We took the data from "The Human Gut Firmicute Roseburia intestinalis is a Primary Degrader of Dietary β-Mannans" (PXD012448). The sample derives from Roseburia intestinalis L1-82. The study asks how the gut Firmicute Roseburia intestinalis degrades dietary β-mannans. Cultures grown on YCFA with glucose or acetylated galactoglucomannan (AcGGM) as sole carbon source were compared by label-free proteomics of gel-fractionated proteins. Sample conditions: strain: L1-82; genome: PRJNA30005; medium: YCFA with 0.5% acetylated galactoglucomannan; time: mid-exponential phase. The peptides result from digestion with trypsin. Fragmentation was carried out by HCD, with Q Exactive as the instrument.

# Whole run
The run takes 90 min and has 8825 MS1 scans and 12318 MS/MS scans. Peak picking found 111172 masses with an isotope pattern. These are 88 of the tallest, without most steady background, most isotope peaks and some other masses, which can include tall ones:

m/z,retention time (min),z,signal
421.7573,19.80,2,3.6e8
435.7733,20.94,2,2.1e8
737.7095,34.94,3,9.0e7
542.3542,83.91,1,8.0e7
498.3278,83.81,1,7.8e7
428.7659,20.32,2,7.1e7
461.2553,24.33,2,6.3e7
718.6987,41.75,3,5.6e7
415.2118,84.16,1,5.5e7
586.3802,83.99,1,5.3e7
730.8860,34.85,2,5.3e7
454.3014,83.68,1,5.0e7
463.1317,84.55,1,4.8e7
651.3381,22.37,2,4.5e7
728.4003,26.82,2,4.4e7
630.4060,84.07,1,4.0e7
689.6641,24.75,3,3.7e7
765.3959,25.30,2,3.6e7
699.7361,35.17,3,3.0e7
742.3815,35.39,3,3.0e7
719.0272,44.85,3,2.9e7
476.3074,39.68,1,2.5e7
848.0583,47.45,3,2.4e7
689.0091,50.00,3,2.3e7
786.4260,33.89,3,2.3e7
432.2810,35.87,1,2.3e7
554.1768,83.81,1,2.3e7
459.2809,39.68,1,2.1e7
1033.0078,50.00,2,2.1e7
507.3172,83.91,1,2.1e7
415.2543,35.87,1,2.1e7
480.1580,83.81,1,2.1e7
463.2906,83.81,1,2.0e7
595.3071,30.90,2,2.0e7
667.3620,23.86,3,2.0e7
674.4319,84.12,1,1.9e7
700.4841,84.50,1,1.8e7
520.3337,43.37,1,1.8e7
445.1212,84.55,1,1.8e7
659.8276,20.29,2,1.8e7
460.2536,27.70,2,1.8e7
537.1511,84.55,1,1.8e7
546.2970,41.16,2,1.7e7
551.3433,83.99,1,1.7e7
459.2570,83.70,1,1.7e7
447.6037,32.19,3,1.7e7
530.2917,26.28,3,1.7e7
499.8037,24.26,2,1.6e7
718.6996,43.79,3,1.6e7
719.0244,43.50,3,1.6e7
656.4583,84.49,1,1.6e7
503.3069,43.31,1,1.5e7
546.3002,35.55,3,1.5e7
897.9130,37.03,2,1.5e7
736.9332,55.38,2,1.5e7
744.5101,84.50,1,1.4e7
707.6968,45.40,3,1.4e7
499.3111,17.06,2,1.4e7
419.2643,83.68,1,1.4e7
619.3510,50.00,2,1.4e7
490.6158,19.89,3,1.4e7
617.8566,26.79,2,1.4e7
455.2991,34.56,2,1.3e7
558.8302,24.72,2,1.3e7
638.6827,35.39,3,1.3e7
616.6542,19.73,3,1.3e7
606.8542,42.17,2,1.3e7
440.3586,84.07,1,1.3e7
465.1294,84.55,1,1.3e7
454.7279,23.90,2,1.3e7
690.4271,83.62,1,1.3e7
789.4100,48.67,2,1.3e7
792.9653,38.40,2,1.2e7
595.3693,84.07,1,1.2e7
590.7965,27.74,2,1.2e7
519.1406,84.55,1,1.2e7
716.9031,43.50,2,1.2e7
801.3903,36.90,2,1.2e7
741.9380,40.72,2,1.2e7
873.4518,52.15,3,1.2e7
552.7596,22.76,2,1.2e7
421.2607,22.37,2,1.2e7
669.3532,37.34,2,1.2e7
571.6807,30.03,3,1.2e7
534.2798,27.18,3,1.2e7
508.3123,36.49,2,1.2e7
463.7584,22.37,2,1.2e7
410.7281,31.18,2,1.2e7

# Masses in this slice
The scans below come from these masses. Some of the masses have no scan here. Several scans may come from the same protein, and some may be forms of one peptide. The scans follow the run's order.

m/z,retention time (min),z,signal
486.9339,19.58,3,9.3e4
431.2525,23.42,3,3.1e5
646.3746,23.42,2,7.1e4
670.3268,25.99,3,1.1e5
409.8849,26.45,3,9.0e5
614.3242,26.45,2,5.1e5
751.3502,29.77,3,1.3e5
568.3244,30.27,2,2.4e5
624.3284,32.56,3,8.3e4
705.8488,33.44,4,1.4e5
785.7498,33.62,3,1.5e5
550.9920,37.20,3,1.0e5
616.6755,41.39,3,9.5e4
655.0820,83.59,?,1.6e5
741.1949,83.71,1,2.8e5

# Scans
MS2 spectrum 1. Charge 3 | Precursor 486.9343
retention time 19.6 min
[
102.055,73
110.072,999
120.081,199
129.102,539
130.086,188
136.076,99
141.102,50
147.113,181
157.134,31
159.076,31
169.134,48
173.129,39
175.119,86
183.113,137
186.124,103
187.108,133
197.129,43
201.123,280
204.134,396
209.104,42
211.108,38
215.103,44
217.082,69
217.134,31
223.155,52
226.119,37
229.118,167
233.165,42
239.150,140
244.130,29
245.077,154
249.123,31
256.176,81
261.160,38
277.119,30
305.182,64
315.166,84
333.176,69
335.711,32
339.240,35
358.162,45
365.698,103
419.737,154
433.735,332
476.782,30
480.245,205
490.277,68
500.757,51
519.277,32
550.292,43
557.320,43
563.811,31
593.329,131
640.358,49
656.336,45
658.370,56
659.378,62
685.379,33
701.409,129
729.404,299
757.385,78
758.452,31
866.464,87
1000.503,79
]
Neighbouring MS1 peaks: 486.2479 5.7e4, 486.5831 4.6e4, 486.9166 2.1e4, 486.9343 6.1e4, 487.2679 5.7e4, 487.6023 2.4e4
Peak assignments: 147.11 -> y1, 204.13 -> y2, 333.18 -> y3, 480.25 -> y4, 593.33 -> y5, 365.70 -> y6^2, 256.18 -> b2, 557.32 -> b5, 658.37 -> b6, 729.40 -> b7, 866.46 -> b8, 433.74 -> b8^2, 490.28 -> b9^2, 563.81 -> b10^2, 129.10 -> y1-H2O, 130.09 -> y1-NH3, 186.12 -> y2-H2O, 187.11 -> y2-NH3, 315.17 -> y3-H2O, 239.15 -> b2-NH3, 120.08 -> b2-NH3^2, 640.36 -> b6-H2O, 701.41 -> a7, 159.08 -> internal GT, 209.10 -> internal AH, 233.17 -> internal IF-CO, 249.12 -> internal FE-CO, 261.16 -> internal IF, 277.12 -> internal FE, 102.06 -> Imm-E, 110.07 -> Imm-H
Assignment: VRPFGTAHIFEGK 99%
From: Pyridoxamine 5'-phosphate oxidase family protein (RIL182_03839, C7GEN8)
Likely interfering peptide: LDEVGSVTHDVTGK (3+), giving 229.12 -> b2, 305.18 -> y3, 358.16 -> b3, 519.28 -> y5, 656.34 -> y6, 757.39 -> y7, 1000.50 -> y10

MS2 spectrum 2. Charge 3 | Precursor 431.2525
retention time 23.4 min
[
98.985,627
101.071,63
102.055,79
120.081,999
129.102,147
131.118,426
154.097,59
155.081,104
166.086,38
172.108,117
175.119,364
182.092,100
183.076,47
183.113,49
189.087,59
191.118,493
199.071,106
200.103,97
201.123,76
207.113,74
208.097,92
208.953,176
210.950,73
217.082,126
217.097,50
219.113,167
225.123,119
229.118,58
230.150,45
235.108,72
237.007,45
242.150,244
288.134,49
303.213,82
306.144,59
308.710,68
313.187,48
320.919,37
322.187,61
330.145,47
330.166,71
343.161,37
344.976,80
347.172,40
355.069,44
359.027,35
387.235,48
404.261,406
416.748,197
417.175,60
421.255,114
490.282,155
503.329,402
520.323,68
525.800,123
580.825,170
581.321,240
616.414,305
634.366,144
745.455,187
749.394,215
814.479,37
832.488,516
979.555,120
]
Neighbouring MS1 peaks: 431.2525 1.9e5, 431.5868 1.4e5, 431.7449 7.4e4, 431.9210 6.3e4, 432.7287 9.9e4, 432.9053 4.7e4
Peak assignments: 175.12 -> y1, 303.21 -> y2, 404.26 -> y3, 503.33 -> y4, 616.41 -> y5, 308.71 -> y5^2, 745.46 -> y6, 832.49 -> y7, 416.75 -> y7^2, 979.56 -> y8, 490.28 -> y8^2, 525.80 -> y9^2, 242.15 -> b2, 313.19 -> b3, 387.24 -> y3-NH3, 814.48 -> y7-H2O, 580.83 -> y10-H2O^2, 581.32 -> y10-NH3^2, 225.12 -> b2-NH3, 172.11 -> internal QA-CO, 183.11 -> internal VT-H2O, 189.09 -> internal SE-CO, 191.12 -> internal AF-CO, 199.07 -> internal SE-H2O, 200.10 -> internal QA, 201.12 -> internal VT, 207.11 -> internal FS-CO, 217.08 -> internal SE, 217.10 -> internal FS-H2O, 219.11 -> internal AF, 230.15 -> internal TK, 235.11 -> internal FS, 288.13 -> internal AFS-H2O, 306.14 -> internal AFS, 330.17 -> internal SEL, 347.17 -> internal QAF, 101.07 -> Imm-Q, 102.06 -> Imm-E, 120.08 -> Imm-F
Assignment: IQAFSELVTKR 99%
From: HAD hydrolase, family IA, variant 1 (gph_1, C7G901)

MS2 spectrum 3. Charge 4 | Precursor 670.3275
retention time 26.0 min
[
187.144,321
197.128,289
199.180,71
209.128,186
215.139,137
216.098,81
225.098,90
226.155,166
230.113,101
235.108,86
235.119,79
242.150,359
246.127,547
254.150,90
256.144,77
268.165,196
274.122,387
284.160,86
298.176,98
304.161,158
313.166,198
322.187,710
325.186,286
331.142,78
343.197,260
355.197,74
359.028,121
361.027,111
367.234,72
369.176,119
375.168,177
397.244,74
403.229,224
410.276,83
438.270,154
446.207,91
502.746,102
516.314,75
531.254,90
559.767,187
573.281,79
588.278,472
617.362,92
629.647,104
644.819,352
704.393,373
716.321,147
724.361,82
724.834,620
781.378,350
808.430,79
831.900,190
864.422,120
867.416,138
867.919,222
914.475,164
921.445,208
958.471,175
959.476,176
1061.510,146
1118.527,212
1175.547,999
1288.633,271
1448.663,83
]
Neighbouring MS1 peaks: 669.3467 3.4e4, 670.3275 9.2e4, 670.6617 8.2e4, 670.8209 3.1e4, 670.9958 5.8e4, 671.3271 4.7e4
Peak assignments: none made
Assignment: unknown

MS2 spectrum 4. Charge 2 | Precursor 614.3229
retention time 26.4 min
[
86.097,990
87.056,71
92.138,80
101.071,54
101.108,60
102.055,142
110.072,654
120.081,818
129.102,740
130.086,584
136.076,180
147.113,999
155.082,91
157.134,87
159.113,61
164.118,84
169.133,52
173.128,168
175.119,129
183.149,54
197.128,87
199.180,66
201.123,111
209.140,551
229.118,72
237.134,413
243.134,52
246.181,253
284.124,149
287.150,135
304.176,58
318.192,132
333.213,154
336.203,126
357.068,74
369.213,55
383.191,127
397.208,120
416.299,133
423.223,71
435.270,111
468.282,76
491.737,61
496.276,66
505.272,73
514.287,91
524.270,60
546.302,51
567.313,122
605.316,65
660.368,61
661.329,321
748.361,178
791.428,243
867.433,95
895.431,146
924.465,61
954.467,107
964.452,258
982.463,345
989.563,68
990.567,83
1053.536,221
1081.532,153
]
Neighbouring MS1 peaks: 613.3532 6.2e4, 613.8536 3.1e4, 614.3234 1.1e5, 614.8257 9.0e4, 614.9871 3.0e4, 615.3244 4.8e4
Peak assignments: 147.11 -> y1, 246.18 -> y2, 333.21 -> y3, 567.31 -> y5, 924.47 -> y8, 304.18 -> b2, 546.30 -> b4, 661.33 -> b5, 748.36 -> b6, 895.43 -> b7, 982.46 -> b8, 491.74 -> b8^2, 1081.53 -> b9, 129.10 -> y1-H2O, 130.09 -> y1-NH3, 287.15 -> b2-NH3, 964.45 -> b8-H2O, 867.43 -> a7, 954.47 -> a8, 1053.54 -> a9, 605.32 -> precursor-H2O^2, 243.13 -> internal IE, 86.10 -> Imm-L/I, 101.11 -> Imm-K, 102.06 -> Imm-E, 120.08 -> Imm-F
Assignment: FRIEDSFSVK 99%
From: Antithrombin-III (SERPINC1, P41361, Bos taurus), a common contaminant
Likely interfering peptide: HVVVPGITFEK (2+), giving 237.13 -> b2, 336.20 -> b3, 423.22 -> y3, 435.27 -> b4, 524.27 -> y4, 791.43 -> y7, 989.56 -> y9

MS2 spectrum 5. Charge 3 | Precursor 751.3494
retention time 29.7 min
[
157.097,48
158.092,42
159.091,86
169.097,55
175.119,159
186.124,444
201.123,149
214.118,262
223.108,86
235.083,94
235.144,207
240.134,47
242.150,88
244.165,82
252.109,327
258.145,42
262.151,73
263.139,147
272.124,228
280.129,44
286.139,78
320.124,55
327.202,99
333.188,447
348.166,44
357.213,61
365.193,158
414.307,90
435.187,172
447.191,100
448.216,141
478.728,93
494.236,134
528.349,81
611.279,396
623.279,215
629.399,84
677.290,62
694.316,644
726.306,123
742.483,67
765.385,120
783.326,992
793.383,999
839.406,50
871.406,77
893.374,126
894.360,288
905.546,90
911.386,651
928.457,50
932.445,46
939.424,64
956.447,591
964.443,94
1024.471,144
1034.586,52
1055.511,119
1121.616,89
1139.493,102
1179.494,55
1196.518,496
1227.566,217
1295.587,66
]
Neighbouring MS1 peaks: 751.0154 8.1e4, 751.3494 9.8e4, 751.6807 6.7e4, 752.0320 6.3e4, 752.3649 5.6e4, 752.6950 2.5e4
Peak assignments: 175.12 -> y1, 262.15 -> y2, 333.19 -> y3, 448.22 -> y4, 611.28 -> y5, 726.31 -> y6, 783.33 -> y7, 911.39 -> y8, 1024.47 -> y9, 1139.49 -> y10, 1196.52 -> y11, 1295.59 -> y12, 252.11 -> b2, 365.19 -> b3, 494.24 -> b4, 623.28 -> b5, 694.32 -> b6, 793.38 -> b7, 956.45 -> b8, 478.73 -> b8^2, 1055.51 -> b9, 1227.57 -> b11, 158.09 -> y1-NH3, 893.37 -> y8-H2O, 894.36 -> y8-NH3, 447.19 -> y8-H2O^2, 1179.49 -> y11-NH3, 235.08 -> b2-NH3, 348.17 -> b3-NH3, 677.29 -> b6-NH3, 939.42 -> b8-NH3, 765.39 -> a7, 928.46 -> a8, 157.10 -> internal VG, 235.14 -> internal VY-CO, 242.15 -> internal IQ, 263.14 -> internal VY, 272.12 -> internal VGD, 286.14 -> internal GDI, 435.19 -> internal YVGD
Assignment: NHLEEAVYVGDIQGDYDASR picked at isotope +1 99%
From: HAD hydrolase, family IA, variant 1 (gph_1, C7G901)

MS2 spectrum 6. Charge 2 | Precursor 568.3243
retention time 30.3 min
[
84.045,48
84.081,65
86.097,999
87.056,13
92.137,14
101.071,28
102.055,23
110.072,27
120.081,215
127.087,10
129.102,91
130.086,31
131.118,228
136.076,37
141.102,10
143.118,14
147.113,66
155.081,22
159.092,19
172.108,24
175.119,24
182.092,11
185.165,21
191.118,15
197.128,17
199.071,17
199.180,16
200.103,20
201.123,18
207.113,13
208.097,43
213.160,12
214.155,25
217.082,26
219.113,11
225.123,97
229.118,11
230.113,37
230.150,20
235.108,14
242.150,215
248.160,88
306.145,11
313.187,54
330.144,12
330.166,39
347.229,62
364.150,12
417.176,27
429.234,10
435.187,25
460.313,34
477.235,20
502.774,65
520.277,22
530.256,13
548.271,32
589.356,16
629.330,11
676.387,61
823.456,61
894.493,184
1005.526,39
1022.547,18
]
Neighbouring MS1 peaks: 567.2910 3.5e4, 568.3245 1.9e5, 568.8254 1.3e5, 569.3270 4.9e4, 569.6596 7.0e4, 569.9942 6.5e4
Compared with scan 2, this peptide measures about 156.10 Da lighter. Shared peaks include scan 2's b2 and b3. Moved by the same mass: scan 2's y2 to 147.11 (y1 here), y3 to 248.16 (y2 here), y4 to 347.23 (y3 here), y5 to 460.31 (y4 here), y6 to 589.36 (y5 here).
Peak assignments: 147.11 -> y1, 248.16 -> y2, 347.23 -> y3, 460.31 -> y4, 589.36 -> y5, 676.39 -> y6, 823.46 -> y7, 894.49 -> y8, 1022.55 -> y9, 242.15 -> b2, 313.19 -> b3, 129.10 -> y1-H2O, 130.09 -> y1-NH3, 230.15 -> y2-H2O, 1005.53 -> y9-NH3, 502.77 -> y9-H2O^2, 225.12 -> b2-NH3, 530.26 -> b5-NH3, 214.16 -> a2, 172.11 -> internal QA-CO, 185.17 -> internal LV-CO, 191.12 -> internal AF-CO, 199.07 -> internal SE-H2O, 200.10 -> internal QA, 201.12 -> internal VT, 207.11 -> internal FS-CO, 213.16 -> internal LV, 217.08 -> internal SE, 219.11 -> internal AF, 235.11 -> internal FS, 306.15 -> internal AFS, 330.17 -> internal SEL, 364.15 -> internal FSE, 429.23 -> internal SELV, 435.19 -> internal AFSE, 477.24 -> internal FSEL, 84.05 -> Imm-E-H2O, 84.08 -> Imm-K-NH3, 86.10 -> Imm-L/I, 101.07 -> Imm-Q, 102.06 -> Imm-E, 120.08 -> Imm-F
Assignment: IQAFSELVTK 99%
From: HAD hydrolase, family IA, variant 1 (gph_1, C7G901)

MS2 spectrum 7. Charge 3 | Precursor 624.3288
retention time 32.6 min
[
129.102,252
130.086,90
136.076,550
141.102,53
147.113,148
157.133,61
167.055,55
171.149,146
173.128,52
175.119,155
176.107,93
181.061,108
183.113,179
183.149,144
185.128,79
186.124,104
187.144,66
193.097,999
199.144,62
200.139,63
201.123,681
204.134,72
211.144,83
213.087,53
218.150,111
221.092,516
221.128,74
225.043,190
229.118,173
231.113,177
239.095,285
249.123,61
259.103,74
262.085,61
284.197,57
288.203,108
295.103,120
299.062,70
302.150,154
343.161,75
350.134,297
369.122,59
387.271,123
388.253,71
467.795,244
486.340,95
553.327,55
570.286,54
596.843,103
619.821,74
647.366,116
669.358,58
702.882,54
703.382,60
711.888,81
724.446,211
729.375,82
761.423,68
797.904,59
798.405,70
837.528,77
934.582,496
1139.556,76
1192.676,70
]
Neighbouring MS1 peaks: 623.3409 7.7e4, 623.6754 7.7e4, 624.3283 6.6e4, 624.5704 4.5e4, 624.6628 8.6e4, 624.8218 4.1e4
Peak assignments: 175.12 -> y1, 288.20 -> y2, 387.27 -> y3, 486.34 -> y4, 724.45 -> y6, 837.53 -> y7, 934.58 -> y8, 467.80 -> y8^2, 553.33 -> y10^2, 1192.68 -> y11, 596.84 -> y11^2, 647.37 -> y12^2, 711.89 -> y13^2, 761.42 -> y14^2, 221.09 -> b2, 350.13 -> b3, 702.88 -> y13-H2O^2, 193.10 -> a2, 171.15 -> internal VV-CO, 183.15 -> internal PL-CO, 199.14 -> internal VV, 201.12 -> internal EV-CO, 211.14 -> internal PL, 229.12 -> internal EV, 259.10 -> internal SGN, 136.08 -> Imm-Y, 703.38 -> y13-H2O^2 M+1
Assignment: GYEVETSGNPLTHVVLR 99%
From: Phospho-2-dehydro-3-deoxyheptonate aldolase (ROSINTL182_07545, C7GCB0)

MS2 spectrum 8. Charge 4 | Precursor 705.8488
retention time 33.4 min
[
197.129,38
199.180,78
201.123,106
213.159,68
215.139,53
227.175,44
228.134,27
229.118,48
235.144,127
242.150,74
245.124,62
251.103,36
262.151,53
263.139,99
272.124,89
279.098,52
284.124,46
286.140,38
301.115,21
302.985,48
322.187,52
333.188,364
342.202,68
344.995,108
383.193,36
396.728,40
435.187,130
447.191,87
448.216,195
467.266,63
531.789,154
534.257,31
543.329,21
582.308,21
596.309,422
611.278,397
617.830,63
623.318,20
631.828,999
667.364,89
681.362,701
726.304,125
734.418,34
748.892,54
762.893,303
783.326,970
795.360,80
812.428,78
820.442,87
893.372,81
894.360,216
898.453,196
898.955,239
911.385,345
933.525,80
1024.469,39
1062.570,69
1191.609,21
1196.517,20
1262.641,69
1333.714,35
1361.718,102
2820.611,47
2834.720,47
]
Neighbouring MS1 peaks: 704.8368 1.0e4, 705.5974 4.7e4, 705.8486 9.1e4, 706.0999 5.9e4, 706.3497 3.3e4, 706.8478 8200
Peak assignments: 262.15 -> y2, 333.19 -> y3, 448.22 -> y4, 611.28 -> y5, 726.30 -> y6, 783.33 -> y7, 911.39 -> y8, 1024.47 -> y9, 1196.52 -> y11, 227.18 -> b2, 820.44 -> b7, 933.53 -> b8, 467.27 -> b8^2, 1062.57 -> b9, 531.79 -> b9^2, 1191.61 -> b10, 596.31 -> b10^2, 1262.64 -> b11, 631.83 -> b11^2, 1361.72 -> b12, 681.36 -> b12^2, 762.89 -> b13^2, 812.43 -> b14^2, 898.45 -> b16^2, 245.12 -> y2-NH3, 893.37 -> y8-H2O, 894.36 -> y8-NH3, 447.19 -> y8-H2O^2, 623.32 -> b11-NH3^2, 199.18 -> a2, 1333.71 -> a12, 201.12 -> internal DI-CO, 229.12 -> internal DI, 235.14 -> internal VY-CO, 242.15 -> internal IQ, 251.10 -> internal DY-CO, 263.14 -> internal VY, 272.12 -> internal VGD, 279.10 -> internal DY, 286.14 -> internal GDI, 301.12 -> internal QGD, 435.19 -> internal YVGD, 898.96 -> b16^2 M+1
Assignment: LLADRNHLEEAVYVGDIQGDYDASR picked at isotope +1 99%
From: HAD hydrolase, family IA, variant 1 (gph_1, C7G901)

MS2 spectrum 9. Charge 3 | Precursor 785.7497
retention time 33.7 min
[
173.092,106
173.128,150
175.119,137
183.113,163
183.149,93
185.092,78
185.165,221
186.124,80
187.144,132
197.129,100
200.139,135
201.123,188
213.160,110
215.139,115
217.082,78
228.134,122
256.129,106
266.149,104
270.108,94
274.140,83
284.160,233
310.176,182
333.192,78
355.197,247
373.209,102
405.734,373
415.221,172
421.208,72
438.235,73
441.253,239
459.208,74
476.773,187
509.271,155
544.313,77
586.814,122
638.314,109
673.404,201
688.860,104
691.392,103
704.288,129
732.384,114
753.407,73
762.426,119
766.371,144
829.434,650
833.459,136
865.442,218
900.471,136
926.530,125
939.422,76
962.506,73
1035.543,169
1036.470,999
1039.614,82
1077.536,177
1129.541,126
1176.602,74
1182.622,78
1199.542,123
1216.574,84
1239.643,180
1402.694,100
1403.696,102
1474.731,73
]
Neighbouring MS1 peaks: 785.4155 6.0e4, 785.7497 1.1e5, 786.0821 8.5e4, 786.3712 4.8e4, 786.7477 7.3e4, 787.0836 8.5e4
Peak assignments: 310.18 -> y2, 438.24 -> y3, 509.27 -> y4, 638.31 -> y5, 766.37 -> y6, 865.44 -> y7, 1035.54 -> y9, 1182.62 -> y10, 1239.64 -> y11, 1402.69 -> y12, 200.14 -> b2, 673.40 -> b7, 405.73 -> b8^2, 441.25 -> b9^2, 476.77 -> b10^2, 586.81 -> b12^2, 688.86 -> b14^2, 421.21 -> y3-NH3, 183.11 -> b2-NH3, 228.13 -> internal AGV, 1403.70 -> y12 M+1
Assignment: KAGVGFIHAAYGFGIVQEAQYK picked at isotope +1 99%
From: HAD hydrolase, family IA, variant 1 (gph_1, C7G901)

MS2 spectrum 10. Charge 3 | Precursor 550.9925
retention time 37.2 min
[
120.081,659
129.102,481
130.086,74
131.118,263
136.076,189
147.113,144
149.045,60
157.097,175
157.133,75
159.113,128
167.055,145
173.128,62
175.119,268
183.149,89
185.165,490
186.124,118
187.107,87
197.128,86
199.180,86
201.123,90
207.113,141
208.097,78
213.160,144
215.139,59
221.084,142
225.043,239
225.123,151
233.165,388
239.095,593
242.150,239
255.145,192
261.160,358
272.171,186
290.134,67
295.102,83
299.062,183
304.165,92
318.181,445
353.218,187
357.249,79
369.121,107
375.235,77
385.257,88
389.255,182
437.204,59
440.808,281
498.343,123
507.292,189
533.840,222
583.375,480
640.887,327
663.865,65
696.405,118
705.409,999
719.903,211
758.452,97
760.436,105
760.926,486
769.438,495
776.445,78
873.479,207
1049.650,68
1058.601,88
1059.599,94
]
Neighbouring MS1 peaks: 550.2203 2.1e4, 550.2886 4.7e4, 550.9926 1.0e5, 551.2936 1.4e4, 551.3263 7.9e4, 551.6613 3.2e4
Peak assignments: 175.12 -> y1, 272.17 -> y2, 385.26 -> y3, 498.34 -> y4, 440.81 -> y7^2, 533.84 -> y9^2, 583.38 -> y10^2, 640.89 -> y11^2, 705.41 -> y12^2, 769.44 -> y13^2, 242.15 -> b2, 255.15 -> y2-NH3, 1049.65 -> y9-NH3, 696.41 -> y12-H2O^2, 760.44 -> y13-H2O^2, 760.93 -> y13-NH3^2, 225.12 -> b2-NH3
Assignment: IQEDVADRLIIIPR 99%
From: Phospho-2-dehydro-3-deoxyheptonate aldolase (ROSINTL182_07545, C7GCB0)

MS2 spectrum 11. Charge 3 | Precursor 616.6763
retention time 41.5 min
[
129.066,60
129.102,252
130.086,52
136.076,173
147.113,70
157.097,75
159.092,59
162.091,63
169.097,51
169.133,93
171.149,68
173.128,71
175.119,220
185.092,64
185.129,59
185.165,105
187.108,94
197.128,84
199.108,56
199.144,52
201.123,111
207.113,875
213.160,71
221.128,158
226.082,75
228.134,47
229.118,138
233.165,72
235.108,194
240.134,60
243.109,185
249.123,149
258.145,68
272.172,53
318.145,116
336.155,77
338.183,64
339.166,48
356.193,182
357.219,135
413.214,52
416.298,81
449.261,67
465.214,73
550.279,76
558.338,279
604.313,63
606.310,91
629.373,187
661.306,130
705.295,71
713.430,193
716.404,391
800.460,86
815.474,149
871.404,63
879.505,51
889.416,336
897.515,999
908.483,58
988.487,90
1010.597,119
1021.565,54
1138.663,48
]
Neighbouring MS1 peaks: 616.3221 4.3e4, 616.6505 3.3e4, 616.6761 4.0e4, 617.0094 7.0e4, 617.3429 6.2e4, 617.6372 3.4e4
Peak assignments: 175.12 -> y1, 416.30 -> y3, 713.43 -> y6, 357.22 -> y6^2, 800.46 -> y7, 897.52 -> y8, 449.26 -> y8^2, 1010.60 -> y9, 1138.66 -> y10, 235.11 -> b2, 336.16 -> b3, 879.51 -> y8-H2O, 318.15 -> b3-H2O, 465.21 -> b4-H2O, 207.11 -> a2, 356.19 -> internal LNQ
Assignment: SFTFLNQLPSPAEIKR 99%
From: Phospho-2-dehydro-3-deoxyheptonate aldolase (ROSINTL182_07545, C7GCB0)

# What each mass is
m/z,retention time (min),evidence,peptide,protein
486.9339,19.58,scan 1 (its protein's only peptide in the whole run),VRPFGTAHIFEGK,Pyridoxamine 5'-phosphate oxidase family protein (C7GEN8) (rests on one peptide)
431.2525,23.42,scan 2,IQAFSELVTKR,"HAD hydrolase, family IA, variant 1 (C7G901)"
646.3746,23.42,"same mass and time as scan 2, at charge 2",IQAFSELVTKR,"HAD hydrolase, family IA, variant 1 (C7G901)"
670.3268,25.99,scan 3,unknown,-
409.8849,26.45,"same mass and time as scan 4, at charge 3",FRIEDSFSVK,"SERPINC1 of Bos taurus, a contaminant"
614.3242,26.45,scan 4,FRIEDSFSVK,"SERPINC1 of Bos taurus, a contaminant"
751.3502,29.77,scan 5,NHLEEAVYVGDIQGDYDASR picked at isotope +1,"HAD hydrolase, family IA, variant 1 (C7G901)"
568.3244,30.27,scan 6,IQAFSELVTK,"HAD hydrolase, family IA, variant 1 (C7G901)"
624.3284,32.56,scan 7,GYEVETSGNPLTHVVLR,Phospho-2-dehydro-3-deoxyheptonate aldolase (C7GCB0)
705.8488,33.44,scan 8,LLADRNHLEEAVYVGDIQGDYDASR picked at isotope +1,"HAD hydrolase, family IA, variant 1 (C7G901)"
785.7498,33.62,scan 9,KAGVGFIHAAYGFGIVQEAQYK picked at isotope +1,"HAD hydrolase, family IA, variant 1 (C7G901)"
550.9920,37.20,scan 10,IQEDVADRLIIIPR,Phospho-2-dehydro-3-deoxyheptonate aldolase (C7GCB0)
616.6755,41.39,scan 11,SFTFLNQLPSPAEIKR,Phospho-2-dehydro-3-deoxyheptonate aldolase (C7GCB0)
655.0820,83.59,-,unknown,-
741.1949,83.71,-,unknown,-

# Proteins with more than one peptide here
- Scans 2, 5, 6, 8 and 9: 5 peptides of HAD hydrolase, family IA, variant 1 (gph_1, C7G901). These scans cover residues 150-207 of its 217 residues.
- Scans 7, 10 and 11: 3 peptides of Phospho-2-dehydro-3-deoxyheptonate aldolase (ROSINTL182_07545, C7GCB0). These scans cover residues 6-21, 76-89 and 212-228 of its 347 residues.